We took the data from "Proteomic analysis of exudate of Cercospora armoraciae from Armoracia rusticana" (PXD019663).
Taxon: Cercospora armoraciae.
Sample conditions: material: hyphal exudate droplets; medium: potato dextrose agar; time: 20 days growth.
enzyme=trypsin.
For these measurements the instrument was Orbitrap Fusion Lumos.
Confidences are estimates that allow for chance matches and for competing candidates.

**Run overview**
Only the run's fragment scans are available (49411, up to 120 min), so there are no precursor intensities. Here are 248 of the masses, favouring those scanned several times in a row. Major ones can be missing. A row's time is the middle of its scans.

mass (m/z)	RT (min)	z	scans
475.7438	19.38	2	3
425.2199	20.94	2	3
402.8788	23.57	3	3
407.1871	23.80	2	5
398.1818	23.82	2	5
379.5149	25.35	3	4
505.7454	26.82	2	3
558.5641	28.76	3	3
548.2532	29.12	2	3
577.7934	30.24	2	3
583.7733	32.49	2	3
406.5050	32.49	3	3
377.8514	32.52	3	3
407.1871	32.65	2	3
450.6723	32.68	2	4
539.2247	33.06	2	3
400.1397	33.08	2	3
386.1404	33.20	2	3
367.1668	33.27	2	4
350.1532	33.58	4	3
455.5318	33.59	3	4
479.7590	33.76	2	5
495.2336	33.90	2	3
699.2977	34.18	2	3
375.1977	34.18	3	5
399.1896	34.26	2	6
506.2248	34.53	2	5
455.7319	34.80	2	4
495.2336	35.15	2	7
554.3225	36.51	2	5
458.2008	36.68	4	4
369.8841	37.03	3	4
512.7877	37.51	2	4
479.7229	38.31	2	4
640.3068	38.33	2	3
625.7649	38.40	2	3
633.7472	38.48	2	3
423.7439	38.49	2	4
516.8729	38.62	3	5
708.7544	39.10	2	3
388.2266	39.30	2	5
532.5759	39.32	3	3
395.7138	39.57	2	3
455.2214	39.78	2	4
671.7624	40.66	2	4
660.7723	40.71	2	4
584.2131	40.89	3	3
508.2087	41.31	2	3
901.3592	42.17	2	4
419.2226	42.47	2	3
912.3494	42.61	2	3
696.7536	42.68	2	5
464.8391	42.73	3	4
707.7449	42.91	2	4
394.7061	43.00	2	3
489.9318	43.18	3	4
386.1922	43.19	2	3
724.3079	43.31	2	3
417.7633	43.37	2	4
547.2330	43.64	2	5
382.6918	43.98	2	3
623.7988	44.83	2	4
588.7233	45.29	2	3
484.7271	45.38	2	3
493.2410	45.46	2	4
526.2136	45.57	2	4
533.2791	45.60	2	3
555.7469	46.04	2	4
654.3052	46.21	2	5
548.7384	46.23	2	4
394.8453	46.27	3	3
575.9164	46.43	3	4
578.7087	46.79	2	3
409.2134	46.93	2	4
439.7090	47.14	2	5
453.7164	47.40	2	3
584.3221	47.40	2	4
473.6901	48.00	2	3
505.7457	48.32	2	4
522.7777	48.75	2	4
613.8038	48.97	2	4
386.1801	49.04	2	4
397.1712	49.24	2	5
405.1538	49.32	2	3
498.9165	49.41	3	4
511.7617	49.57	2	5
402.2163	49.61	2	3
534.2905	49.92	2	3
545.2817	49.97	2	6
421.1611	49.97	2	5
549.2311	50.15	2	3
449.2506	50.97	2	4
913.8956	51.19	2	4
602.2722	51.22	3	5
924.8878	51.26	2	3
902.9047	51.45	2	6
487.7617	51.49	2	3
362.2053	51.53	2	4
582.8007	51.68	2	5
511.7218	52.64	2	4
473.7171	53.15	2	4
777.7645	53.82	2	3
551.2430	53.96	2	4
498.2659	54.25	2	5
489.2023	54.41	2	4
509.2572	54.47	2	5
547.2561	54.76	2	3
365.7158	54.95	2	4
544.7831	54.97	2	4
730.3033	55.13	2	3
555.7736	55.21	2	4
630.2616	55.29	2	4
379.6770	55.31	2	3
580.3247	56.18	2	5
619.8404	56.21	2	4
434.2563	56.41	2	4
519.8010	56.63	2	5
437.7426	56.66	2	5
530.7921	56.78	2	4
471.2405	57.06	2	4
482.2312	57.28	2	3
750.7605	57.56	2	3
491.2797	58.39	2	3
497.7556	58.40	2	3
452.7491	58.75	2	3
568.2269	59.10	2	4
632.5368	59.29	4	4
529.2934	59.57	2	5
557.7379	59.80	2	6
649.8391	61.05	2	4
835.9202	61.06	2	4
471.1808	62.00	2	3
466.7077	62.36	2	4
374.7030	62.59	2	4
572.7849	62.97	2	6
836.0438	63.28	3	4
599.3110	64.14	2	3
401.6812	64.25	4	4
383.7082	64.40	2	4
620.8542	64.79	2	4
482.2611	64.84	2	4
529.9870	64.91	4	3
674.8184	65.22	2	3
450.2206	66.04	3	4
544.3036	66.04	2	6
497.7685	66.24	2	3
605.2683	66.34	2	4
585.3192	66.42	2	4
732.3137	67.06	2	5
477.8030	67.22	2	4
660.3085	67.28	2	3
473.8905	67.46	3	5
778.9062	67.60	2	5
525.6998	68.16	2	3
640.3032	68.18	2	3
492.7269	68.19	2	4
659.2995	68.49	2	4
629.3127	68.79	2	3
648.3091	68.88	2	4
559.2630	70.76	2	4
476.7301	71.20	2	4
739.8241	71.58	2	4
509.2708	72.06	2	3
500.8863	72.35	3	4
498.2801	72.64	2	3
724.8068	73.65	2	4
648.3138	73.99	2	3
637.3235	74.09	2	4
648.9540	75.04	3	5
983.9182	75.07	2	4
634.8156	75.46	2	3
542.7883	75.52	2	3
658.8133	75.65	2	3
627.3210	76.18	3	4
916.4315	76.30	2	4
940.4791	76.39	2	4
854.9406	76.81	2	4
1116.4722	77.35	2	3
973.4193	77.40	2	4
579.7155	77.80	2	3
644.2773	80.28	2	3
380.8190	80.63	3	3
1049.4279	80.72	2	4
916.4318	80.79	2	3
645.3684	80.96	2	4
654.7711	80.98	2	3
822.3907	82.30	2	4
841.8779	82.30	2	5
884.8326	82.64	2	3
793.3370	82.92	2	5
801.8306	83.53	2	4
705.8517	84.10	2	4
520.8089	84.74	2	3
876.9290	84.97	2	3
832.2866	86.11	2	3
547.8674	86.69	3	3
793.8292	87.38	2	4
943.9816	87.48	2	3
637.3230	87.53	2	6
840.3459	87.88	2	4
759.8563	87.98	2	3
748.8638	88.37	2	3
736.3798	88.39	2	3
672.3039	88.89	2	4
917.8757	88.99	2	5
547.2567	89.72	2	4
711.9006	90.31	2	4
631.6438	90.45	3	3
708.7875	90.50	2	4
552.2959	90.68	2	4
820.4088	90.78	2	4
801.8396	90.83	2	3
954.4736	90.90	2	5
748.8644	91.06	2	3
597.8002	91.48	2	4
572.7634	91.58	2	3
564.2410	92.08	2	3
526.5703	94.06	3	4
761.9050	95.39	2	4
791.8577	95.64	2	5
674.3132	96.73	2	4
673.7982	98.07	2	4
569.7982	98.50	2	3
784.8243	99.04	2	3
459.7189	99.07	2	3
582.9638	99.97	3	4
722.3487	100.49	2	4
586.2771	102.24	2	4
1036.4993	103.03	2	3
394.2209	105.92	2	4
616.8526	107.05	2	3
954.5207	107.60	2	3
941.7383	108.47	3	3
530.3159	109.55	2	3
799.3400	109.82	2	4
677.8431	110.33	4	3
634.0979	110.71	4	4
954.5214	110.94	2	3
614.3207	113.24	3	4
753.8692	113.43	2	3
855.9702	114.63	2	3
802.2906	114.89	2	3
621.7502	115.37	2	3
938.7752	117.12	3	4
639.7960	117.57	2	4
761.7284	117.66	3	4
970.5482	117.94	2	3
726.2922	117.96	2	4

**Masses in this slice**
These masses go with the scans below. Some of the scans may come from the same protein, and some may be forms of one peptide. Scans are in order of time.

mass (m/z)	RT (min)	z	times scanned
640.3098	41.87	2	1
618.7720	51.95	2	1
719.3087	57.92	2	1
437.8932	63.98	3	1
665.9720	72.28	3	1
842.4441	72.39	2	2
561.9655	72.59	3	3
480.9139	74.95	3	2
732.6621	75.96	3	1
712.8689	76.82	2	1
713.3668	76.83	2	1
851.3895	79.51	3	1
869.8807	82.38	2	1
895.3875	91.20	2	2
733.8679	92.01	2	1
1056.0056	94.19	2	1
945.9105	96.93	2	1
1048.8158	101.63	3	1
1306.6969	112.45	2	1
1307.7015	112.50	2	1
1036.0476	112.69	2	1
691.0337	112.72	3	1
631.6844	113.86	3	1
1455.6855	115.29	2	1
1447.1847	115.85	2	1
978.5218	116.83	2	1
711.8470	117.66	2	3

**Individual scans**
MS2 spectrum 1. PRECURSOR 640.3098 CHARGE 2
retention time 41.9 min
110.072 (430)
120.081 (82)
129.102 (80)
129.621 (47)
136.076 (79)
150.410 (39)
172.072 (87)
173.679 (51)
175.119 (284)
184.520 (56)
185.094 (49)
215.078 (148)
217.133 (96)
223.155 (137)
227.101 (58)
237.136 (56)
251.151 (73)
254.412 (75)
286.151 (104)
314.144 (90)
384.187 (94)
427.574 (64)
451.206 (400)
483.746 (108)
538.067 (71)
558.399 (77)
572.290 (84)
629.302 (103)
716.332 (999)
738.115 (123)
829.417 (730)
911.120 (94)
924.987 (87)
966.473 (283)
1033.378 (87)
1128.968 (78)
Annotation:
y1+ +R	175.119
y6+	629.302
y7+ +S	716.332
y8+ +I	829.417
y9+ +H	966.473
y9++	483.746
b2+ +[+43.0058]-GN	215.078
b3+ +V	314.144
b4+ +H	451.206
y3-NH3+	384.187
a3+	286.151
int(GN)	172.072
int(HI-CO)	223.155
int(VH)	237.136
int(HI)	251.151
Imm-H	110.072
Best match: [+43.0058]-GNVHISGGNPER
Confidence in the match: good
Protein: Glucose-methanol-choline oxidoreductase N-terminal domain-containing protein (CKM354_000878900, A0A9P3FFN3, Cercospora kikuchii)

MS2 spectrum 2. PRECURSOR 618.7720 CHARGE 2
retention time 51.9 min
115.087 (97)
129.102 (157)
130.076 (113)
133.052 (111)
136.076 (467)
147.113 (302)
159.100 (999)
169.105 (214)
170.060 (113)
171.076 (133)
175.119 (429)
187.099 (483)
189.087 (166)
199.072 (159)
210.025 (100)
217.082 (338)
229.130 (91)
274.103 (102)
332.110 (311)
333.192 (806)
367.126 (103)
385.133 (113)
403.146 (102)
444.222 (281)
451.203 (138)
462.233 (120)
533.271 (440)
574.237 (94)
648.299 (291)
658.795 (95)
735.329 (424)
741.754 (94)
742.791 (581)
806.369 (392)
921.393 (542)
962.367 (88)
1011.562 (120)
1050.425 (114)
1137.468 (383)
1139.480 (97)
Annotation:
y1+ +K	147.113
y2+ +W	333.192
y3+ +E	462.233
y4+ +A	533.271
y5+ +D	648.299
y6+ +S	735.329
y7+ +A	806.369
y8+ +D	921.393
y9+ +E	1050.425
y10+ +S	1137.468
y1-H2O+	129.102
y3-H2O+	444.222
int(DAS)	274.103
int(SED)	332.110
int(SEDA)	403.146
Best match: VSEDASDAEWK
Confidence in the match: firm
Protein: Glucose-methanol-choline oxidoreductase N-terminal domain-containing protein (CKM354_000878900, A0A9P3FFN3, Cercospora kikuchii)

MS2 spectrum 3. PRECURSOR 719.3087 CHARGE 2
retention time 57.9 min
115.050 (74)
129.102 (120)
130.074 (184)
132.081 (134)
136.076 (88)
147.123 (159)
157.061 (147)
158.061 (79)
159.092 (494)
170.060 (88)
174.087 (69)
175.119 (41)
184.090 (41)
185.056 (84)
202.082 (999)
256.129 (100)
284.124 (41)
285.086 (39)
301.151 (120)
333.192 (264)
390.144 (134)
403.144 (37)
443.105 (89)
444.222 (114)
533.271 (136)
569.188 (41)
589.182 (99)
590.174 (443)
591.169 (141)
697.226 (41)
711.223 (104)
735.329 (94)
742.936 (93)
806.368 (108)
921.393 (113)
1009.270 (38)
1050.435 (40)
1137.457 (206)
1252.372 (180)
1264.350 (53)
Against scan 2, the neutral mass is about 201.07 Da heavier. The peaks in common include that scan's y2+, y4+, y6+, y7+, y8+, y9+ and y10+.
Annotation:
y2+ +WK	333.192
y4+ +AE	533.271
y6+ +SD	735.329
y7+ +A	806.368
y8+ +D	921.393
y9+ +E	1050.435
y10+ +S	1137.457
b2+ +SN	202.082
b3+ +V	301.151
y1-H2O+	129.102
y3-H2O+	444.222
b2-NH3+	185.056
b3-NH3+	284.124
a2+	174.087
int(SEDA)	403.144
Imm-W	159.092
Best match: SNVSEDASDAEWK
Confidence in the match: firm
Protein: Glucose-methanol-choline oxidoreductase N-terminal domain-containing protein (CKM354_000878900, A0A9P3FFN3, Cercospora kikuchii)

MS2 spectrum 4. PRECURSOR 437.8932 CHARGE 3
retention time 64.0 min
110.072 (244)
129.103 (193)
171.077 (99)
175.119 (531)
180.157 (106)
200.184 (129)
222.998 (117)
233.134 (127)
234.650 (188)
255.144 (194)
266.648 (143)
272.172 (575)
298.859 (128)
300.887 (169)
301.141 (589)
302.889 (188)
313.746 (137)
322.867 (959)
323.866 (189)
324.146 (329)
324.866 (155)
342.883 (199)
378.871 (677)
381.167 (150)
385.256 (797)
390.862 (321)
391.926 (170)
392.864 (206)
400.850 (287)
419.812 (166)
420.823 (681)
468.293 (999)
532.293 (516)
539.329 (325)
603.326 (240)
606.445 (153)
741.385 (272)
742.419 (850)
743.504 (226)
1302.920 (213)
Annotation:
y1+ +R	175.119
y2+ +P	272.172
y3+ +L	385.256
y4+ +M[+15.9949]	532.293
y4++	266.648
y5+ +A	603.326
b2+ +WH	324.146
b3+ +G	381.167
y2-NH3+	255.144
y4-CH4SO+	468.293
y4-CH4SO++	234.650
y5-CH4SO+	539.329
Imm-H	110.072
Best match: WHGVGTAAM[+15.9949]LPR
Confidence in the match: firm
Protein: Glucose-methanol-choline oxidoreductase N-terminal domain-containing protein (CKM354_000878900, A0A9P3FFN3, Cercospora kikuchii)

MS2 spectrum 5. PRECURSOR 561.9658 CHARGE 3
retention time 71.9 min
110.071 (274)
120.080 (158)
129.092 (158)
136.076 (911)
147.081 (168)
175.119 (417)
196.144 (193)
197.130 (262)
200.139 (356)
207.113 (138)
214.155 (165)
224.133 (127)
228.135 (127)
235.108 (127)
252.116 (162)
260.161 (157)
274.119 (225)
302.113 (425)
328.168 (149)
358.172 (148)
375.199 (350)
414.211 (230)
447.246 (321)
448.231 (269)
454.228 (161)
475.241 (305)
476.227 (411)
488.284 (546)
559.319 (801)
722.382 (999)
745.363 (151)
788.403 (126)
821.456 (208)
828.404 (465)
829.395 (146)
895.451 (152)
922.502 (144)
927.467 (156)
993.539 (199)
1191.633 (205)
Annotation:
y1+ +R	175.119
y3+ +AE	375.199
y4+ +L	488.284
y5+ +A	559.319
y6+ +Y	722.382
y7+ +V	821.456
y8+ +T	922.502
y9+ +A	993.539
y11+ +PT	1191.633
y3-NH3+	358.172
b5-H2O+	475.241
b5-NH3+	476.227
b8-NH3+	745.363
a2+	214.155
int(YA-CO)	207.113
int(LGG)	228.135
int(YA)	235.108
Imm-H	110.071
Imm-Y	136.076
Best match: QLGGHPTATVYALAER
Confidence in the match: firm
Protein: Glucose-methanol-choline oxidoreductase N-terminal domain-containing protein (CKM354_000878900, A0A9P3FFN3, Cercospora kikuchii)

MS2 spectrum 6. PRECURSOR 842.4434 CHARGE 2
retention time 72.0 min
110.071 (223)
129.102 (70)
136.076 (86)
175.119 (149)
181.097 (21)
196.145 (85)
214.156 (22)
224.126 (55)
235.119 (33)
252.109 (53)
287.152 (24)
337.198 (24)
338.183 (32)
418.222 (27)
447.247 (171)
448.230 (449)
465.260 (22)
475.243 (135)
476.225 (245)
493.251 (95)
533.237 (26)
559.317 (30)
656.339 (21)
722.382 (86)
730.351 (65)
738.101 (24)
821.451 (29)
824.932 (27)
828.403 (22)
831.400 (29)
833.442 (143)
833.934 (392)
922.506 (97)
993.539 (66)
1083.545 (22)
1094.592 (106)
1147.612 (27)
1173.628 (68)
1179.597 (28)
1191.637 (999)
The same neutral mass as scan 5, at another charge and at about the same time. Shared peaks include that scan's y1+, y5+, y6+, y7+, y8+, y9+ and y11+.
Annotation:
y1+ +R	175.119
y5+	559.317
y6+ +Y	722.382
y7+ +V	821.451
y8+ +T	922.506
y9+ +A	993.539
y10+ +T	1094.592
y11+ +P	1191.637
b5+	493.251
y11-H2O+	1173.628
y12-NH3++	656.339
b4-H2O+	338.183
b5-H2O+	475.243
b5-NH3+	476.225
a2+	214.156
a5+	465.260
p-H2O++	833.442
p-NH3++	833.934
int(HP)	235.119
int(GGH)	252.109
Imm-H	110.071
Imm-Y	136.076
Best match: QLGGHPTATVYALAER
Confidence in the match: firm
Protein: Glucose-methanol-choline oxidoreductase N-terminal domain-containing protein (CKM354_000878900, A0A9P3FFN3, Cercospora kikuchii)

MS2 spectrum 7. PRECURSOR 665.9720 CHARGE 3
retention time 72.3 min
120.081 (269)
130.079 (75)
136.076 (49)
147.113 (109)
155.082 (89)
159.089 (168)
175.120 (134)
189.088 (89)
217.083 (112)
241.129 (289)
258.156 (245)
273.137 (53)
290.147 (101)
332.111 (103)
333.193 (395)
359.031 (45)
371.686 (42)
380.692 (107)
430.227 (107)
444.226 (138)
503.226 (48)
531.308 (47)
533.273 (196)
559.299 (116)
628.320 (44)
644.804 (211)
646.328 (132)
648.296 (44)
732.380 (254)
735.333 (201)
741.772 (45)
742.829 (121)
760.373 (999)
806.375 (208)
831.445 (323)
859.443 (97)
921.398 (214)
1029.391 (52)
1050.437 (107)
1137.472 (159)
Relative to scan 3, this peptide measures about 558.29 Da heavier. Recurring here: scan 3's y2+, y4+, y6+, y7+, y8+, y9+ and y10+. Shifted by that mass: scan 3's b2+ to 760.373 (b7+ here), b3+ to 859.443 (b8+ here).
Annotation:
y1+ +K	147.113
y2+ +W	333.193
y4+ +AE	533.273
y5+ +D	648.296
y6+ +S	735.333
y7+ +A	806.375
y8+ +D	921.398
y9+ +E	1050.437
y10+ +S	1137.472
b2+ +TR	258.156
b5+ +PGF	559.299
b6+ +S	646.328
b7+ +N	760.373
b7++	380.692
b8+ +V	859.443
b8++	430.227
y3-H2O+	444.226
b2-NH3+	241.129
b6-H2O+	628.320
b7-H2O++	371.686
a5+	531.308
a7+	732.380
a8+	831.445
int(PG)	155.082
int(SE-CO)	189.088
int(SE)	217.083
int(SED)	332.111
int(PGFSN)	503.226
Imm-F	120.081
Imm-W	159.089
Best match: TRPGFSNVSEDASDAEWK
Confidence in the match: firm
Protein: Glucose-methanol-choline oxidoreductase N-terminal domain-containing protein (CKM354_000878900, A0A9P3FFN3, Cercospora kikuchii)

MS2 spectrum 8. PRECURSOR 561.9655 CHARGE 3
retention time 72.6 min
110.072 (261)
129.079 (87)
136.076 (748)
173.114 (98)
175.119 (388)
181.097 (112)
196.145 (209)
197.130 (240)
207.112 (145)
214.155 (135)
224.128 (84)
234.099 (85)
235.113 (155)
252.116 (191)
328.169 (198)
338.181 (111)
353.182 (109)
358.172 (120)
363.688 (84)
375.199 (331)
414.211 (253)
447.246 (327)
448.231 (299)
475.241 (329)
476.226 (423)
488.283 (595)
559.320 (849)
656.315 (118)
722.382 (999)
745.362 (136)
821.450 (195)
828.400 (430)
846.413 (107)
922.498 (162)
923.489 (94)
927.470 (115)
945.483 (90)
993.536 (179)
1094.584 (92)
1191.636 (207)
The same precursor as scan 5. Recurring here: that scan's y3+, y4+, y5+, y6+, y7+, y8+, y9+ and y11+.
Annotation:
y1+ +R	175.119
y3+ +AE	375.199
y4+ +L	488.283
y5+ +A	559.320
y6+ +Y	722.382
y7+ +V	821.450
y8+ +T	922.498
y9+ +A	993.536
y10+ +T	1094.584
y11+ +P	1191.636
y3-NH3+	358.172
y6-NH3++	353.182
b4-H2O+	338.181
b5-H2O+	475.241
b5-NH3+	476.226
b8-NH3+	745.362
b9-NH3+	846.413
b10-NH3+	945.483
a2+	214.155
Imm-H	110.072
Imm-Y	136.076
Best match: QLGGHPTATVYALAER
Confidence in the match: firm
Protein: Glucose-methanol-choline oxidoreductase N-terminal domain-containing protein (CKM354_000878900, A0A9P3FFN3, Cercospora kikuchii)

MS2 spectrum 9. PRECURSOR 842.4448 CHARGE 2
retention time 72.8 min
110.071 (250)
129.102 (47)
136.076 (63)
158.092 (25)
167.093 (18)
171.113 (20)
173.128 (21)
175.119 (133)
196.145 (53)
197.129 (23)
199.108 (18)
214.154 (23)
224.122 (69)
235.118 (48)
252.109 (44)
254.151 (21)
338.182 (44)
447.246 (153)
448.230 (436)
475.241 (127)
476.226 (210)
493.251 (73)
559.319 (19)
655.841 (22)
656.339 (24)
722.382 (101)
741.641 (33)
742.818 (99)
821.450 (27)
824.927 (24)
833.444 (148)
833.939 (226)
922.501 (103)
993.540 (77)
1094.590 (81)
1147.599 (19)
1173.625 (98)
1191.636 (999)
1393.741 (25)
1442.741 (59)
Same neutral mass as scan 8, at another charge and at about the same time. Shared peaks include that scan's y1+, y5+, y6+, y7+, y8+, y9+, y10+ and y11+.
Annotation:
y1+ +R	175.119
y5+	559.319
y6+ +Y	722.382
y7+ +V	821.450
y8+ +T	922.501
y9+ +A	993.540
y10+ +T	1094.590
y11+ +P	1191.636
y14+ +GGH	1442.741
b5+	493.251
y1-NH3+	158.092
y11-H2O+	1173.625
y12-H2O++	655.841
y12-NH3++	656.339
b4-H2O+	338.182
b5-H2O+	475.241
b5-NH3+	476.226
a2+	214.154
p-H2O++	833.444
p-NH3++	833.939
int(LG)	171.113
int(PT)	199.108
int(HP)	235.118
int(GGH)	252.109
Imm-H	110.071
Imm-Y	136.076
Best match: QLGGHPTATVYALAER
Confidence in the match: firm
Protein: Glucose-methanol-choline oxidoreductase N-terminal domain-containing protein (CKM354_000878900, A0A9P3FFN3, Cercospora kikuchii)

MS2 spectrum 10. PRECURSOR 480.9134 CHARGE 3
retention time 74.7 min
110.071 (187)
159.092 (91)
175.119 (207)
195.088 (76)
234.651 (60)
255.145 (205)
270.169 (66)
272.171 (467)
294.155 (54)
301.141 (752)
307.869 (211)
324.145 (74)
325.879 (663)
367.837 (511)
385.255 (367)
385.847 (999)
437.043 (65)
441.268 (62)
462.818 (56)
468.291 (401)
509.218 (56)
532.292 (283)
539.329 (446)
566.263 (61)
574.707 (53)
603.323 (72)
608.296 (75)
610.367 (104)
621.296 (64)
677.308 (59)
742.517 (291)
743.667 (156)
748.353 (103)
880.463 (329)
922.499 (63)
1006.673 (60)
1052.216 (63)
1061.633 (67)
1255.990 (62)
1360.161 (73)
Annotation:
y1+ +R	175.119
y2+ +P	272.171
y3+ +L	385.255
y4+ +M[+15.9949]	532.292
y5+ +A	603.323
b5+	509.218
b6+ +V	608.296
y2-NH3+	255.145
y4-CH4SO+	468.291
y5-CH4SO+	539.329
y6-CH4SO+	610.367
b8-H2O+	748.353
int(HGV)	294.155
Imm-H	110.071
Imm-W	159.092
Best match: AGWHGVGTAAM[+15.9949]LPR via the M+1 peak
Confidence in the match: firm
Protein: Glucose-methanol-choline oxidoreductase N-terminal domain-containing protein (CKM354_000878900, A0A9P3FFN3, Cercospora kikuchii)

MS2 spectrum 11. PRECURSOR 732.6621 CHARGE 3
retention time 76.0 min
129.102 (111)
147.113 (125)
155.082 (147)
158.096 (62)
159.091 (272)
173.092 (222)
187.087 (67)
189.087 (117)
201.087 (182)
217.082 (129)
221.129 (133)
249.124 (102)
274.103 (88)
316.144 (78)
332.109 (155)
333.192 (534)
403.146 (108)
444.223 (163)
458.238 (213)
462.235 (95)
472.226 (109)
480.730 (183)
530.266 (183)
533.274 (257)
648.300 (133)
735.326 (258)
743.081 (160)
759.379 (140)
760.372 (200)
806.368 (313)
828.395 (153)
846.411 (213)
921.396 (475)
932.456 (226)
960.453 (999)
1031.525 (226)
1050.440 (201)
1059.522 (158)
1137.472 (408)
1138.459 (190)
Against scan 7, this peptide measures about 200.07 Da heavier. Shared peaks include that scan's y2+, y4+, y5+, y6+, y7+, y8+, y9+ and y10+. Shifted by that mass, divided by the ion's charge: scan 7's b2+ to 458.238 (b4+ here), b5+ to 759.379 (b7+ here), b6+ to 846.411 (b8+ here), b7+ to 960.453 (b9+ here), b7++ to 480.730 (b9++ here).
Annotation:
y1+ +K	147.113
y2+ +W	333.192
y3+ +E	462.235
y4+ +A	533.274
y5+ +D	648.300
y6+ +S	735.326
y7+ +A	806.368
y8+ +D	921.396
y9+ +E	1050.440
y10+ +S	1137.472
b2+ +AE	201.087
b4+ +TR	458.238
b7+ +PGF	759.379
b8+ +S	846.411
b9+ +N	960.453
b9++	480.730
b10+ +V	1059.522
b10++	530.266
y1-H2O+	129.102
y3-H2O+	444.223
y5-NH3++	316.144
b8-H2O+	828.395
a2+	173.092
a9+	932.456
a10+	1031.525
int(PG)	155.082
int(SE-CO)	189.087
int(SE)	217.082
int(DAS)	274.103
int(SED)	332.109
int(SEDA)	403.146
Imm-W	159.091
Best match: AETRPGFSNVSEDASDAEWK
Confidence in the match: firm
Protein: Glucose-methanol-choline oxidoreductase N-terminal domain-containing protein (CKM354_000878900, A0A9P3FFN3, Cercospora kikuchii)

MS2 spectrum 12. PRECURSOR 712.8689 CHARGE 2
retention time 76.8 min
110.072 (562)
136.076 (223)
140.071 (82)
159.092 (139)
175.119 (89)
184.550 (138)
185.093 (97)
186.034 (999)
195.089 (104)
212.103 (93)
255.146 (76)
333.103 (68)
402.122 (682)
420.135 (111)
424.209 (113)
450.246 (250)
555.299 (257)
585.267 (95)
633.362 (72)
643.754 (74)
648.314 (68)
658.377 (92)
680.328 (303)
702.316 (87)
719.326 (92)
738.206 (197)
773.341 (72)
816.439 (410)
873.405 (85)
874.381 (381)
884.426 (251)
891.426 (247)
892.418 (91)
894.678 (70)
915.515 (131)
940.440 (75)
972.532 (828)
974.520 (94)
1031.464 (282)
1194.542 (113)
Annotation:
y1+ +R	175.119
y6+	658.377
y8+ +GT	816.439
y9+ +V	915.515
y10+ +G	972.532
y11++ +H	555.299
y2-NH3+	255.146
Imm-H	110.072
Imm-W	159.092
Best match: AGWHGVGTAAMLPR via the M+1 peak
Confidence in the match: good
Protein: Glucose-methanol-choline oxidoreductase N-terminal domain-containing protein (CKM354_000878900, A0A9P3FFN3, Cercospora kikuchii)

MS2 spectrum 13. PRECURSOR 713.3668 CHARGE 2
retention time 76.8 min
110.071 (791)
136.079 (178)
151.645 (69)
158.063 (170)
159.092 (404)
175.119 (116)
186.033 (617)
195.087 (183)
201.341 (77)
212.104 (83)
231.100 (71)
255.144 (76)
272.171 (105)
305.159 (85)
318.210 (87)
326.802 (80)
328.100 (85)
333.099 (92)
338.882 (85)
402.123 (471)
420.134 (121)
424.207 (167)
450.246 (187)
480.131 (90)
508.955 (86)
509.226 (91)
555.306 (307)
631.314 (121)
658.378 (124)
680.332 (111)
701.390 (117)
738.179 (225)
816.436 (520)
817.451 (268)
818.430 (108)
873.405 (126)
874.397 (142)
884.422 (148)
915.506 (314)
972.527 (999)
Annotation:
y1+ +R	175.119
y2+ +P	272.171
y8+	816.436
y9+ +V	915.506
y10+ +G	972.527
b5+	509.226
y2-NH3+	255.144
int(HG)	195.087
Imm-H	110.071
Imm-W	159.092
Best match: AGWHGVGTAAMLPR via the M+2 peak
Confidence in the match: firm
Protein: Glucose-methanol-choline oxidoreductase N-terminal domain-containing protein (CKM354_000878900, A0A9P3FFN3, Cercospora kikuchii)

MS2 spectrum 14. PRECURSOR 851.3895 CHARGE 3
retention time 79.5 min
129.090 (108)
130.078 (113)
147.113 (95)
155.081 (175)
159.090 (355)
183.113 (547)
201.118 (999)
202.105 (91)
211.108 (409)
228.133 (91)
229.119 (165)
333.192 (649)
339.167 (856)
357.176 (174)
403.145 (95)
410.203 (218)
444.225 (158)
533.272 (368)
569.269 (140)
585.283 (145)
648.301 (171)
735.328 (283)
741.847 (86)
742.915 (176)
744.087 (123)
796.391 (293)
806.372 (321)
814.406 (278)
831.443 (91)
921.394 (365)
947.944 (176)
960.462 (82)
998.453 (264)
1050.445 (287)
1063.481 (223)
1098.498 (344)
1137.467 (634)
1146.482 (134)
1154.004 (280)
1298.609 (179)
Relative to scan 11, this peptide measures about 356.18 Da heavier. The peaks in common include that scan's y2+, y4+, y5+, y6+, y7+, y8+, y9+ and y10+. Shifted by that mass: that scan's b4+ to 814.406 (b7+ here).
Annotation:
y1+ +K	147.113
y2+ +W	333.192
y4+ +AE	533.272
y5+ +D	648.301
y6+ +S	735.328
y7+ +A	806.372
y8+ +D	921.394
y9+ +E	1050.445
y10+ +S	1137.467
y17++	947.944
y18++ +T	998.453
y20++ +AE	1098.498
b2+ +EV	229.119
b3+ +Q	357.176
b7+	814.406
y3-H2O+	444.225
y21-NH3++	1154.004
b2-H2O+	211.108
b3-H2O+	339.167
b4-H2O+	410.203
b7-H2O+	796.391
b12-H2O+	1298.609
int(PG)	155.081
int(VQ)	228.133
int(SEDA)	403.145
Imm-W	159.090
Best match: EVQAETRPGFSNVSEDASDAEWK
Confidence in the match: firm
Protein: Glucose-methanol-choline oxidoreductase N-terminal domain-containing protein (CKM354_000878900, A0A9P3FFN3, Cercospora kikuchii)

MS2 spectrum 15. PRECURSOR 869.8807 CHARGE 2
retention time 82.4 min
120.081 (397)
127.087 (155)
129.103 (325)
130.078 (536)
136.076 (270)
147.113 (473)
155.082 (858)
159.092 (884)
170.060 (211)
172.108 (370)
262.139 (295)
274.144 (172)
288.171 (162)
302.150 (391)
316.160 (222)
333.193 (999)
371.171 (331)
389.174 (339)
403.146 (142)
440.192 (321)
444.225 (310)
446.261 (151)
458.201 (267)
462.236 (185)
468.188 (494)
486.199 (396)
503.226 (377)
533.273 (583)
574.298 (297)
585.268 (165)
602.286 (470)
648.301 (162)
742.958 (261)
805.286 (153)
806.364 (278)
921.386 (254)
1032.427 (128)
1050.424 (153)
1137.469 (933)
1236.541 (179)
Compared with scan 7, the neutral mass is about 257.15 Da lighter. Recurring here: that scan's y1+, y2+, y4+, y5+, y7+, y8+ and y10+. Moved by the same mass: that scan's b5+ to 302.150 (b3+ here), b7+ to 503.226 (b5+ here).
Annotation:
y1+ +K	147.113
y2+ +W	333.193
y3+ +E	462.236
y4+ +A	533.273
y5+ +D	648.301
y7+ +AS	806.364
y8+ +D	921.386
y10+ +SE	1137.469
y11+ +V	1236.541
b2+ +PG	155.082
b3+ +F	302.150
b5+ +SN	503.226
y1-H2O+	129.103
y3-H2O+	444.225
y9-H2O+	1032.427
b4-H2O+	371.171
b5-NH3+	486.199
b6-NH3+	585.268
a2+	127.087
int(SEDA)	403.146
Imm-F	120.081
Imm-W	159.092
Best match: PGFSNVSEDASDAEWK
Confidence in the match: firm
Protein: Glucose-methanol-choline oxidoreductase N-terminal domain-containing protein (CKM354_000878900, A0A9P3FFN3, Cercospora kikuchii)

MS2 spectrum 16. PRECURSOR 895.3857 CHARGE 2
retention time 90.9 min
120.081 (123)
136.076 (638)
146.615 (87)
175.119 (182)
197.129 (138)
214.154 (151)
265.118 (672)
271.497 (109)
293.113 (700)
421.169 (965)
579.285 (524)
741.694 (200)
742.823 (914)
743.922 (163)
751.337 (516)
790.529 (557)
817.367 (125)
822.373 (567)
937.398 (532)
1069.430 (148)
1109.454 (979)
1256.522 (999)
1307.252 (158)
Annotation:
y1+ +R	175.119
y4+ +FQE	579.285
y6+ +GD	751.337
y7+ +A	822.373
y8+ +D	937.398
y10+ +GD	1109.454
y11+ +F	1256.522
b2+ +YE	293.113
b3+ +Q	421.169
a2+	265.118
Imm-F	120.081
Imm-Y	136.076
Best match: YEQIFGDDAGDFQER
Confidence in the match: firm
Protein: Glucose-methanol-choline oxidoreductase N-terminal domain-containing protein (CKM354_000878900, A0A9P3FFN3, Cercospora kikuchii)

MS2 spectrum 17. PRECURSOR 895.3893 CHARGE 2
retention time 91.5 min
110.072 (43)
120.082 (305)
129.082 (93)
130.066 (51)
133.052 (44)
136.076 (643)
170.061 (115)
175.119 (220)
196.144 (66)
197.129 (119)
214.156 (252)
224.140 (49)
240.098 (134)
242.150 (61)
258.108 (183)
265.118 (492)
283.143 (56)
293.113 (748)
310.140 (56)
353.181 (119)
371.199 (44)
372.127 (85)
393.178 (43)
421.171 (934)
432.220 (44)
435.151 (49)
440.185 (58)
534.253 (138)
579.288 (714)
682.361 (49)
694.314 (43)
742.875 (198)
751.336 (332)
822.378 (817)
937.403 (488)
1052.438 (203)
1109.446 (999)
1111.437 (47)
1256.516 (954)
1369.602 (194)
The same precursor as scan 16. Recurring here: that scan's b3+, y1+, y4+, y6+, y7+, y8+, y10+ and y11+.
Annotation:
y1+ +R	175.119
y3+ +QE	432.220
y4+ +F	579.288
y5+ +D	694.314
y6+ +G	751.336
y7+ +A	822.378
y8+ +D	937.403
y10+ +GD	1109.446
y11+ +F	1256.516
y12+ +I	1369.602
b2+ +YE	293.113
b3+ +Q	421.171
b4+ +I	534.253
a2+	265.118
a3+	393.178
int(QI-CO)	214.156
int(EQ-H2O)	240.098
int(QI)	242.150
int(EQ)	258.108
int(FGDD)	435.151
Imm-F	120.082
Imm-Y	136.076
Best match: YEQIFGDDAGDFQER
Confidence in the match: firm
Protein: Glucose-methanol-choline oxidoreductase N-terminal domain-containing protein (CKM354_000878900, A0A9P3FFN3, Cercospora kikuchii)

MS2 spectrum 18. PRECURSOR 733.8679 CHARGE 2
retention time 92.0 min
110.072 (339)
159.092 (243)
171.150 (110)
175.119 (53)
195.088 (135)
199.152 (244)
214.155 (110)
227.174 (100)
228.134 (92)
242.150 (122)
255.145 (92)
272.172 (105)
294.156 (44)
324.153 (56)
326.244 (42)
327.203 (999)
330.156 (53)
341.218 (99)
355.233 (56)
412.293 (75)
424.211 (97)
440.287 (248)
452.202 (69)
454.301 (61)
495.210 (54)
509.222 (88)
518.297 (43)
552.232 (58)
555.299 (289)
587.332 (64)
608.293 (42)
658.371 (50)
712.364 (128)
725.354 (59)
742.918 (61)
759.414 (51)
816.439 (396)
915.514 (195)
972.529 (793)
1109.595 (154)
Annotation:
y1+ +R	175.119
y2+ +P	272.172
y5+ +AML	587.332
y6+ +A	658.371
y7+ +T	759.414
y8+ +G	816.439
y9+ +V	915.514
y10+ +G	972.529
y11+ +H	1109.595
y11++	555.299
b4+	495.210
b5+ +G	552.232
y2-NH3+	255.145
a3+	330.156
p-NH3++	725.354
int(HG)	195.088
int(HGV)	294.156
Imm-H	110.072
Imm-W	159.092
Best match: [+43.0058]-AGWHGVGTAAMLPR
Confidence in the match: good
Protein: Glucose-methanol-choline oxidoreductase N-terminal domain-containing protein (CKM354_000878900, A0A9P3FFN3, Cercospora kikuchii)

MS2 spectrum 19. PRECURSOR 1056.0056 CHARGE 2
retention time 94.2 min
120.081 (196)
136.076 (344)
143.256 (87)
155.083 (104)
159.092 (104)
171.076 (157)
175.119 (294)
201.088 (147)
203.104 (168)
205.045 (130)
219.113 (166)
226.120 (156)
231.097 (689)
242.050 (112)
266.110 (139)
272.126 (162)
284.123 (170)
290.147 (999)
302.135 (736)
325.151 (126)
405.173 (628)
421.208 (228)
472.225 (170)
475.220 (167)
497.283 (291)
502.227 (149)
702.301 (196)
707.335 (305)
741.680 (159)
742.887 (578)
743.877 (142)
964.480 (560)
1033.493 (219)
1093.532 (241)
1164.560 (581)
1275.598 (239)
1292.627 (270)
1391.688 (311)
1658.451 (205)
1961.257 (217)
Annotation:
y7+	707.335
y9+ +TR	964.480
y10+ +E	1093.532
y11+ +A	1164.560
y12+ +Q	1292.627
y13+ +V	1391.688
b2+ +TE	231.097
b3+ +A	302.135
y12-NH3+	1275.598
b3-H2O+	284.123
b5-H2O+	502.227
b7-H2O+	702.301
a2+	203.104
int(PG)	155.083
int(EA)	201.088
int(AF)	219.113
int(AAE)	272.126
int(AFA)	290.147
Imm-F	120.081
Best match: TEAFAAEVQAETRPGFSNVS
Confidence in the match: good
Protein: Glucose-methanol-choline oxidoreductase N-terminal domain-containing protein (CKM354_000878900, A0A9P3FFN3, Cercospora kikuchii)

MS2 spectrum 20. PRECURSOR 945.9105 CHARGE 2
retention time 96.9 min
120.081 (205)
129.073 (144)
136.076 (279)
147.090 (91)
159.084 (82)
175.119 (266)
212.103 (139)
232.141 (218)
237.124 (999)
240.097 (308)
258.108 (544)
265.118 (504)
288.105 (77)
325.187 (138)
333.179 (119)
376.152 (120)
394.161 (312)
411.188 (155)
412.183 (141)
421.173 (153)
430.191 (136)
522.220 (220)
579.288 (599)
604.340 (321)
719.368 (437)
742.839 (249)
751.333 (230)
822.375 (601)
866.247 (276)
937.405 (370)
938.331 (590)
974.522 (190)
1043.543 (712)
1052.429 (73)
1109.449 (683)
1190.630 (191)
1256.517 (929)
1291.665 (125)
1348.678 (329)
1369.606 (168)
Compared with scan 17, this peptide measures about 101.04 Da heavier. Recurring here: scan 17's y1+, y4+, y6+, y7+, y8+, y10+, y11+ and y12+. Moved by the same mass: that scan's b2+ to 394.161 (b3+ here), b3+ to 522.220 (b4+ here).
Annotation:
y1+ +R	175.119
y4+ +FQE	579.288
y6+ +GD	751.333
y7+ +A	822.375
y8+ +D	937.405
y9+ +D	1052.429
y10+ +G	1109.449
y11+ +F	1256.517
y12+ +I	1369.606
b2+ +TY	265.118
b3+ +E	394.161
b4+ +Q	522.220
b3-H2O+	376.152
a2+	237.124
int(EQ-H2O)	240.097
int(EQ)	258.108
int(YEQ)	421.173
Imm-F	120.081
Imm-Y	136.076
Best match: TYEQIFGDDAGDFQER
Confidence in the match: firm
Protein: Glucose-methanol-choline oxidoreductase N-terminal domain-containing protein (CKM354_000878900, A0A9P3FFN3, Cercospora kikuchii)

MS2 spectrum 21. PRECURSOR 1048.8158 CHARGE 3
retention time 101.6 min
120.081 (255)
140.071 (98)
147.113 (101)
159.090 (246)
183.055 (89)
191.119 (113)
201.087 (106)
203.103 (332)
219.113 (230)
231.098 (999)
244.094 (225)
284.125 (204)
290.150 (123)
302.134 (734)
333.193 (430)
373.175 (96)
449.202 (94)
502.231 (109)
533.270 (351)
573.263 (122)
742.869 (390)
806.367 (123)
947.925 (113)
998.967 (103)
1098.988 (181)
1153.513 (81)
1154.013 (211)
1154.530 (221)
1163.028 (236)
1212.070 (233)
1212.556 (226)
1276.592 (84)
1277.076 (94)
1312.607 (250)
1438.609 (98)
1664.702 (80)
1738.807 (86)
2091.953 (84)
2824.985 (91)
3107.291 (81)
Annotation:
y1+ +K	147.113
y2+ +W	333.193
y4+ +AE	533.270
y7+ +ASD	806.367
y13+	1438.609
y18++	998.967
y20++ +AE	1098.988
y21++ +Q	1163.028
y22++ +V	1212.556
y23++ +E	1277.076
y24++ +A	1312.607
b2+ +TE	231.098
b3+ +A	302.134
b4+ +F	449.202
y21-H2O++	1154.013
b3-H2O+	284.125
b5-H2O+	502.231
b6-H2O+	573.263
b14-NH3++	742.869
a2+	203.103
int(AF-CO)	191.119
int(EA)	201.087
int(AF)	219.113
int(AFA)	290.150
Imm-F	120.081
Imm-W	159.090
Best match: TEAFAAEVQAETRPGFSN[+0.9840]VSEDASDAEWK via the M+1 peak
Confidence in the match: good
Protein: Glucose-methanol-choline oxidoreductase N-terminal domain-containing protein (CKM354_000878900, A0A9P3FFN3, Cercospora kikuchii)

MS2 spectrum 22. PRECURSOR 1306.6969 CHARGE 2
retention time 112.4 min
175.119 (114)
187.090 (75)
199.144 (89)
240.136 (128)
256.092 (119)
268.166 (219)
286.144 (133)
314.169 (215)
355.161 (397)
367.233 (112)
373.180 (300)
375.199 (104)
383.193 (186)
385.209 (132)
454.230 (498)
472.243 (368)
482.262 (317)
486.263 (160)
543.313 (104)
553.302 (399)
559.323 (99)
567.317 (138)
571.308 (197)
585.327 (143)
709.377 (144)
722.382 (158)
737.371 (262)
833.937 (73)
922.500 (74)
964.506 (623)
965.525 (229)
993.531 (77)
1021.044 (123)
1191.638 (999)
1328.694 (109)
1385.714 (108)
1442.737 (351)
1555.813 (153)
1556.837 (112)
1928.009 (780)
Annotation:
y1+ +R	175.119
y3+ +AE	375.199
y5+ +AL	559.323
y6+ +Y	722.382
y8+ +TV	922.500
y9+ +A	993.531
y11+ +PT	1191.638
y12+ +H	1328.694
y13+ +G	1385.714
y14+ +G	1442.737
y15+ +L	1555.813
y18+ +PFQ	1928.009
y18++	964.506
y19++ +I	1021.044
b2+ +VV	199.144
b3+ +D	314.169
b4+ +A	385.209
b5+ +S	472.243
b6+ +V	571.308
y16-NH3++	833.937
b5-H2O+	454.230
b6-H2O+	553.302
a6+	543.313
Best match: VVDASVIPFQLGGHPTATVYALAER via the M+1 peak
Confidence in the match: firm
Protein: Glucose-methanol-choline oxidoreductase N-terminal domain-containing protein (CKM354_000878900, A0A9P3FFN3, Cercospora kikuchii)

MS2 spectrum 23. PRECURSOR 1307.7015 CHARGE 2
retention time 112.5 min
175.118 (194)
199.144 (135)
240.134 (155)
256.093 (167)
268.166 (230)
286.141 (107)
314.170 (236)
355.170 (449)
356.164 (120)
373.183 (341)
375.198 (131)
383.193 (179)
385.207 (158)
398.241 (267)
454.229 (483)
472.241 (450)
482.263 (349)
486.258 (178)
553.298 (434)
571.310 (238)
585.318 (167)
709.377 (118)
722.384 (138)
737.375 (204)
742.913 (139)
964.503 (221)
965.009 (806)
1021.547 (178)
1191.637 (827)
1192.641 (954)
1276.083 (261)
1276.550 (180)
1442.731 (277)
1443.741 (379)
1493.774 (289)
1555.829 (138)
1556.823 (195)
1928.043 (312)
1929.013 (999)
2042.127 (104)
Annotation:
y1+ +R	175.118
y3+ +AE	375.198
y6+ +YAL	722.384
y11+	1191.637
y14+ +GGH	1442.731
y15+ +L	1555.829
y18++ +PFQ	964.503
b2+ +VV	199.144
b3+ +D	314.170
b4+ +A	385.207
b5+ +S	472.241
b6+ +V	571.310
b5-H2O+	454.229
b6-H2O+	553.298
int(VDA)	286.141
y18++ isotope	965.009
y11+ isotope	1192.641
y14+ isotope	1443.741
y15+ isotope	1556.823
Best match: VVDASVIPFQLGGHPTATVYALAER via the M+3 peak
Confidence in the match: fair
Runners-up: VVDASVIPFQ[+0.9840]LGGHPTATVYALAER via the M+2 peak - speculative
Protein: Glucose-methanol-choline oxidoreductase N-terminal domain-containing protein (CKM354_000878900, A0A9P3FFN3, Cercospora kikuchii)

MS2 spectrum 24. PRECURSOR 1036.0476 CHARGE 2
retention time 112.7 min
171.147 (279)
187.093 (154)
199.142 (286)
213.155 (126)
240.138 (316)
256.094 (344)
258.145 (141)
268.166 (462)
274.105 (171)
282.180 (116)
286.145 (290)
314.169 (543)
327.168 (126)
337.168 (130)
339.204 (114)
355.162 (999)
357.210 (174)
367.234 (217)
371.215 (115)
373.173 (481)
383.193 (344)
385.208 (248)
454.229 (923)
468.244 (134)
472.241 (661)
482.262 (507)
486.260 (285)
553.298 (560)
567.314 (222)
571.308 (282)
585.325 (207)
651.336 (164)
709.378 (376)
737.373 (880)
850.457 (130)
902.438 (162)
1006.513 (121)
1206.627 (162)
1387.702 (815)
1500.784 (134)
Annotation:
y6+	651.336
y9+ +GGH	902.438
y13+	1387.702
y14+ +I	1500.784
b2+ +VV	199.142
b3+ +D	314.169
b4+ +A	385.208
b5+ +S	472.241
b6+ +V	571.308
b5-H2O+	454.229
b6-H2O+	553.298
a2+	171.147
a4+	357.210
int(DAS-H2O)	256.094
int(ASV)	258.145
int(DAS)	274.105
int(VDAS)	373.173
Best match: VVDASVIPFQLGGHPTATVY
Confidence in the match: good
Protein: Glucose-methanol-choline oxidoreductase N-terminal domain-containing protein (CKM354_000878900, A0A9P3FFN3, Cercospora kikuchii)

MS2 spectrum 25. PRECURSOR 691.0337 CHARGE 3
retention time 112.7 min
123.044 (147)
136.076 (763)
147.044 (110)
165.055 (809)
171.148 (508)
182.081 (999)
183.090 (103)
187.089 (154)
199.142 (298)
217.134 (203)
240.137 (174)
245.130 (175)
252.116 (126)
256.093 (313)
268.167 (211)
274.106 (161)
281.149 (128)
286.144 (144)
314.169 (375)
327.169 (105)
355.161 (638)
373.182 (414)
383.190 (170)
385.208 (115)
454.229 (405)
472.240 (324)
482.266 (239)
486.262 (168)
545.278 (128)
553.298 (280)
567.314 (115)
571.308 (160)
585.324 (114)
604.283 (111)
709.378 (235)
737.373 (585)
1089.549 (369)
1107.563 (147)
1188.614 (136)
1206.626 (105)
The same neutral mass as scan 24, at another charge and at about the same time. The peaks in common include that scan's b2+, b3+, b4+, b5+ and b6+.
Annotation:
y1+ +Y	182.081
y2+ +V	281.149
b2+ +VV	199.142
b3+ +D	314.169
b4+ +A	385.208
b5+ +S	472.240
b6+ +V	571.308
b5-H2O+	454.229
b6-H2O+	553.298
a2+	171.148
int(DAS-H2O)	256.093
int(DAS)	274.106
Imm-Y	136.076
Best match: VVDASVIPFQLGGHPTATVY
Confidence in the match: good
Protein: Glucose-methanol-choline oxidoreductase N-terminal domain-containing protein (CKM354_000878900, A0A9P3FFN3, Cercospora kikuchii)

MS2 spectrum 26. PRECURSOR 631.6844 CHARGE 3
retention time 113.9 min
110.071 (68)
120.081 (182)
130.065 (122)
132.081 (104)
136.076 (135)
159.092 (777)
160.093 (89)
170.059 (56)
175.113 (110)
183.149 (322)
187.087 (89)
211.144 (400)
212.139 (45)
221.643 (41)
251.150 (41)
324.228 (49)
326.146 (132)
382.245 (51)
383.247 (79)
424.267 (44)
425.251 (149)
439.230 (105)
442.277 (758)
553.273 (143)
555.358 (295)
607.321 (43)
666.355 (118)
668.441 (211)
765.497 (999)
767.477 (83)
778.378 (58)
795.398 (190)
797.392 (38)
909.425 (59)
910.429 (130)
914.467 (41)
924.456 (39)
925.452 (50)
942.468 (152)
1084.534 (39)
Annotation:
y4+	442.277
y4++	221.643
y5+ +I	555.358
y6+ +L	668.441
y7+ +P	765.497
b3+ +STH	326.146
b4+ +L	439.230
b5+ +N	553.273
b6+ +L	666.355
b7+ +E	795.398
b8+ +F	942.468
y4-H2O+	424.267
y4-NH3+	425.251
b7-NH3+	778.378
b8-H2O+	924.456
a8+	914.467
int(PL-CO)	183.149
int(PL)	211.144
int(HL)	251.150
int(PLI)	324.228
Imm-H	110.071
Imm-F	120.081
Imm-W	159.092
Imm-W isotope	160.093
Best match: STHLNLEFWPLIPLGR
Confidence in the match: firm
Protein: Glucose-methanol-choline oxidoreductase N-terminal domain-containing protein (CKM354_000878900, A0A9P3FFN3, Cercospora kikuchii)

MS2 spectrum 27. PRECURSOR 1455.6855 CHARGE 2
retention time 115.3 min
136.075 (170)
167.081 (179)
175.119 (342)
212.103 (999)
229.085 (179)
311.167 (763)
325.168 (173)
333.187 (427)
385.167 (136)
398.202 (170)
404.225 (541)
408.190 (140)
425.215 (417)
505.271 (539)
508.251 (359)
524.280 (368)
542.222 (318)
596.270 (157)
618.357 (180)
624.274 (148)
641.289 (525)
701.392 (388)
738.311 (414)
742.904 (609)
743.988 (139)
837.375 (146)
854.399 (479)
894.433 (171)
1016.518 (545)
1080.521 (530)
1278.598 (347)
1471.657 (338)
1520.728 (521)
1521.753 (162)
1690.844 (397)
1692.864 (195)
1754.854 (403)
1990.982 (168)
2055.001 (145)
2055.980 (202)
Annotation:
y1+ +R	175.119
y3+ +SA	333.187
y4+ +A	404.225
y5+ +T	505.271
y6+ +L	618.357
y8+ +EM[+15.9949]	894.433
y9+ +W	1080.521
y12+ +EFD	1471.657
y15+ +GIL	1754.854
b6+	542.222
b7+ +V	641.289
b9+ +NV	854.399
y7-CH4SO+	701.392
y9-CH4SO+	1016.518
y13-CH4SO+	1520.728
y15-CH4SO+	1690.844
b8-NH3+	738.311
b9-NH3+	837.375
int(PN)	212.103
int(SPNV)	398.202
int(PNVN)	425.215
int(PNVNV)	524.280
Best match: AGDSPNVNVNWGILEFDWEM[+15.9949]LTASAR via the M+2 peak
Confidence in the match: good
Protein: Glucose-methanol-choline oxidoreductase N-terminal domain-containing protein (CKM354_000878900, A0A9P3FFN3, Cercospora kikuchii)

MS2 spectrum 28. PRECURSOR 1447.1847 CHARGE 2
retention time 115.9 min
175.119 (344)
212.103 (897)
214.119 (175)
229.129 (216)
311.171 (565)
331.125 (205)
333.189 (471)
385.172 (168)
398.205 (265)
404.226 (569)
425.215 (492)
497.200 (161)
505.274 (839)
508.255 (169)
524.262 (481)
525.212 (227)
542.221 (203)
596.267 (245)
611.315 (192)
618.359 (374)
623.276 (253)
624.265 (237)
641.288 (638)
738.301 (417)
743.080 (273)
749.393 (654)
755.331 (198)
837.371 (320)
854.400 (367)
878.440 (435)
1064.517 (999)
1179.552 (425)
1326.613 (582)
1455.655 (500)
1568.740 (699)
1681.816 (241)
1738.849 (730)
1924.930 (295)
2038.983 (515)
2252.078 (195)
Annotation:
y1+ +R	175.119
y3+ +SA	333.189
y4+ +A	404.226
y5+ +T	505.274
y6+ +L	618.359
y7+ +M	749.393
y8+ +E	878.440
y9+ +W	1064.517
y10+ +D	1179.552
y11+ +F	1326.613
y12+ +E	1455.655
y13+ +L	1568.740
y14+ +I	1681.816
y15+ +G	1738.849
y16+ +W	1924.930
y17+ +N	2038.983
y19+ +NV	2252.078
b4+	331.125
b6+ +PN	542.221
b7+ +V	641.288
b8+ +N	755.331
b9+ +V	854.400
y2-NH3+	229.129
b7-H2O+	623.276
b7-NH3+	624.265
b8-NH3+	738.301
b9-NH3+	837.371
int(PN)	212.103
int(NV)	214.119
int(PNV)	311.171
int(SPNV)	398.205
int(PNVN)	425.215
Best match: AGDSPNVNVNWGILEFDWEMLTASAR via the M+1 peak
Confidence in the match: firm
Protein: Glucose-methanol-choline oxidoreductase N-terminal domain-containing protein (CKM354_000878900, A0A9P3FFN3, Cercospora kikuchii)

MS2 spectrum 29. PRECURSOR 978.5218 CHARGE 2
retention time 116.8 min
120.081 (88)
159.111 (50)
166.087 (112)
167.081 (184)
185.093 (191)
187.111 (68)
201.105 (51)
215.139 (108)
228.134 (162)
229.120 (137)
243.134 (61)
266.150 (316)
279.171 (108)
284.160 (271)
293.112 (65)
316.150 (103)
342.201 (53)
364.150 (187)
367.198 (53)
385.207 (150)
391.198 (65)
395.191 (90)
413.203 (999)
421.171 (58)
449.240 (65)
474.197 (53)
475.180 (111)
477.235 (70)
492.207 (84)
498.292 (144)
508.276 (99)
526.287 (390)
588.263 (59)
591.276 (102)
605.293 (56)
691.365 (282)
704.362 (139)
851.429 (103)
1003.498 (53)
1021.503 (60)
Annotation:
y1+ +F	166.087
y2+ +I	279.171
y6+	691.365
b2+ +VQ	228.134
b3+ +Y	391.198
b5+ +EA	591.276
b6+ +I	704.362
b7+ +F	851.429
b9-H2O+	1021.503
int(PSV-H2O)	266.150
int(PSV)	284.160
int(SVE)	316.150
int(VEI)	342.201
int(YEA)	364.150
int(PSVE)	413.203
int(QYE)	421.171
int(IFST)	449.240
int(YEAI)	477.235
int(QYEA)	492.207
int(PSVEI)	526.287
Imm-F	120.081
Best match: VQYEAIFSTLIPSVEIF
Confidence in the match: firm
Protein: Glucose-methanol-choline oxidoreductase N-terminal domain-containing protein (CKM354_000878900, A0A9P3FFN3, Cercospora kikuchii)

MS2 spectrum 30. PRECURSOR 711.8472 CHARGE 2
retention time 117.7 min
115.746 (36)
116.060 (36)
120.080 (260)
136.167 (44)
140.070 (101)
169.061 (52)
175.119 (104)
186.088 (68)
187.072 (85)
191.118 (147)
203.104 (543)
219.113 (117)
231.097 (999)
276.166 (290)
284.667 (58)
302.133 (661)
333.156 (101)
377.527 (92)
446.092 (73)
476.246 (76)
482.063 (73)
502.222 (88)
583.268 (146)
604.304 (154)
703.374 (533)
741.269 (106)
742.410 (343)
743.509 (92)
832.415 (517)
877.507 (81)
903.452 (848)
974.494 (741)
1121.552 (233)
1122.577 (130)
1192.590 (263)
Relative to scan 19, this peptide measures about 688.32 Da lighter. The peaks in common include that scan's b2+ and b3+. Moved by the same mass: scan 19's y9+ to 276.166 (y2+ here), y11+ to 476.246 (y4+ here), y12+ to 604.304 (y5+ here), y13+ to 703.374 (y6+ here).
Annotation:
y1+ +R	175.119
y2+ +T	276.166
y4+ +AE	476.246
y5+ +Q	604.304
y6+ +V	703.374
y7+ +E	832.415
y8+ +A	903.452
y9+ +A	974.494
y10+ +F	1121.552
y11+ +A	1192.590
b2+ +TE	231.097
b3+ +A	302.133
a2+	203.104
int(AF-CO)	191.118
int(AF)	219.113
Imm-F	120.080
Best match: TEAFAAEVQAETR
Confidence in the match: firm
Protein: Glucose-methanol-choline oxidoreductase N-terminal domain-containing protein (CKM354_000878900, A0A9P3FFN3, Cercospora kikuchii)

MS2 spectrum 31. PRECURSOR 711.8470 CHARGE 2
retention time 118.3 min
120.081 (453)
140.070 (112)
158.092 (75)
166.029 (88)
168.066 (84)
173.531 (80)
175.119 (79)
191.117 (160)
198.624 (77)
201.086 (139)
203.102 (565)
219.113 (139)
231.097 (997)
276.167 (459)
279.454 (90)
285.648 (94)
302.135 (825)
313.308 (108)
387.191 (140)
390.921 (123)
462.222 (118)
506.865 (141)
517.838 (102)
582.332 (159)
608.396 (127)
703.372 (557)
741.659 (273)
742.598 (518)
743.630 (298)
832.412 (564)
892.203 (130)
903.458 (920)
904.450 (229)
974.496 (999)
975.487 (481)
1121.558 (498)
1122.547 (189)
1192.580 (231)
Same precursor as scan 30. The peaks in common include scan 30's b3+, y1+, y2+, y6+, y7+, y8+, y9+ and y10+.
Annotation:
y1+ +R	175.119
y2+ +T	276.167
y6+	703.372
y7+ +E	832.412
y8+ +A	903.458
y9+ +A	974.496
y10+ +F	1121.558
b2+ +TE	231.097
b3+ +A	302.135
y1-NH3+	158.092
a2+	203.102
int(AF-CO)	191.117
int(EA)	201.086
int(AF)	219.113
Imm-F	120.081
Best match: TEAFAAEVQAETR
Confidence in the match: firm
Protein: Glucose-methanol-choline oxidoreductase N-terminal domain-containing protein (CKM354_000878900, A0A9P3FFN3, Cercospora kikuchii)

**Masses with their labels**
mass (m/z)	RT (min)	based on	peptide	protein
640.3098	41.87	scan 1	[+43.0058]-GNVHISGGNPER	Glucose-methanol-choline oxidoreductase N-terminal domain-containing protein (A0A9P3FFN3)
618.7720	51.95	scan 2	VSEDASDAEWK	Glucose-methanol-choline oxidoreductase N-terminal domain-containing protein (A0A9P3FFN3)
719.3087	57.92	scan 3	SNVSEDASDAEWK	Glucose-methanol-choline oxidoreductase N-terminal domain-containing protein (A0A9P3FFN3)
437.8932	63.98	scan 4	WHGVGTAAM[+15.9949]LPR	Glucose-methanol-choline oxidoreductase N-terminal domain-containing protein (A0A9P3FFN3)
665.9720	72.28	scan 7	TRPGFSNVSEDASDAEWK	Glucose-methanol-choline oxidoreductase N-terminal domain-containing protein (A0A9P3FFN3)
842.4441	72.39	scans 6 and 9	QLGGHPTATVYALAER	Glucose-methanol-choline oxidoreductase N-terminal domain-containing protein (A0A9P3FFN3)
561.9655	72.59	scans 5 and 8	QLGGHPTATVYALAER	Glucose-methanol-choline oxidoreductase N-terminal domain-containing protein (A0A9P3FFN3)
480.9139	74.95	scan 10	AGWHGVGTAAM[+15.9949]LPR via the M+1 peak	Glucose-methanol-choline oxidoreductase N-terminal domain-containing protein (A0A9P3FFN3)
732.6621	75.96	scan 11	AETRPGFSNVSEDASDAEWK	Glucose-methanol-choline oxidoreductase N-terminal domain-containing protein (A0A9P3FFN3)
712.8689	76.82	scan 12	AGWHGVGTAAMLPR via the M+1 peak	Glucose-methanol-choline oxidoreductase N-terminal domain-containing protein (A0A9P3FFN3)
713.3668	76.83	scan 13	AGWHGVGTAAMLPR via the M+2 peak	Glucose-methanol-choline oxidoreductase N-terminal domain-containing protein (A0A9P3FFN3)
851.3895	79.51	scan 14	EVQAETRPGFSNVSEDASDAEWK	Glucose-methanol-choline oxidoreductase N-terminal domain-containing protein (A0A9P3FFN3)
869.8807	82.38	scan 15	PGFSNVSEDASDAEWK	Glucose-methanol-choline oxidoreductase N-terminal domain-containing protein (A0A9P3FFN3)
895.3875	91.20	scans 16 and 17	YEQIFGDDAGDFQER	Glucose-methanol-choline oxidoreductase N-terminal domain-containing protein (A0A9P3FFN3)
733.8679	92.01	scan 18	[+43.0058]-AGWHGVGTAAMLPR	Glucose-methanol-choline oxidoreductase N-terminal domain-containing protein (A0A9P3FFN3)
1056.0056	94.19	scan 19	TEAFAAEVQAETRPGFSNVS	Glucose-methanol-choline oxidoreductase N-terminal domain-containing protein (A0A9P3FFN3)
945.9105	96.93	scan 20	TYEQIFGDDAGDFQER	Glucose-methanol-choline oxidoreductase N-terminal domain-containing protein (A0A9P3FFN3)
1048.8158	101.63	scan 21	TEAFAAEVQAETRPGFSN[+0.9840]VSEDASDAEWK via the M+1 peak	Glucose-methanol-choline oxidoreductase N-terminal domain-containing protein (A0A9P3FFN3)
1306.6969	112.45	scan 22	VVDASVIPFQLGGHPTATVYALAER via the M+1 peak	Glucose-methanol-choline oxidoreductase N-terminal domain-containing protein (A0A9P3FFN3)
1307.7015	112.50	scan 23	VVDASVIPFQLGGHPTATVYALAER via the M+3 peak (uncertain)	Glucose-methanol-choline oxidoreductase N-terminal domain-containing protein (A0A9P3FFN3)
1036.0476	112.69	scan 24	VVDASVIPFQLGGHPTATVY	Glucose-methanol-choline oxidoreductase N-terminal domain-containing protein (A0A9P3FFN3)
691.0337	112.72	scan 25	VVDASVIPFQLGGHPTATVY	Glucose-methanol-choline oxidoreductase N-terminal domain-containing protein (A0A9P3FFN3)
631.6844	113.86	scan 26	STHLNLEFWPLIPLGR	Glucose-methanol-choline oxidoreductase N-terminal domain-containing protein (A0A9P3FFN3)
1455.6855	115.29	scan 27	AGDSPNVNVNWGILEFDWEM[+15.9949]LTASAR via the M+2 peak	Glucose-methanol-choline oxidoreductase N-terminal domain-containing protein (A0A9P3FFN3)
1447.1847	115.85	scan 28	AGDSPNVNVNWGILEFDWEMLTASAR via the M+1 peak	Glucose-methanol-choline oxidoreductase N-terminal domain-containing protein (A0A9P3FFN3)
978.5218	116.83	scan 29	VQYEAIFSTLIPSVEIF	Glucose-methanol-choline oxidoreductase N-terminal domain-containing protein (A0A9P3FFN3)
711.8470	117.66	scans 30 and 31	TEAFAAEVQAETR	Glucose-methanol-choline oxidoreductase N-terminal domain-containing protein (A0A9P3FFN3)

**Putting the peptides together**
- Scans 1, 2, 3, 4, 5, 6, 7, 8, 9, 10, 11, 12, 13, 14, 15, 16, 17, 18, 19, 20, 21, 22, 23, 24, 25, 26, 27, 28, 29, 30 and 31: 20 peptides of Glucose-methanol-choline oxidoreductase N-terminal domain-containing protein (CKM354_000878900, A0A9P3FFN3, Cercospora kikuchii). These scans cover residues 354-369, 400-416, 423-476, 484-512, 521-534 and 554-578 of its 589 residues.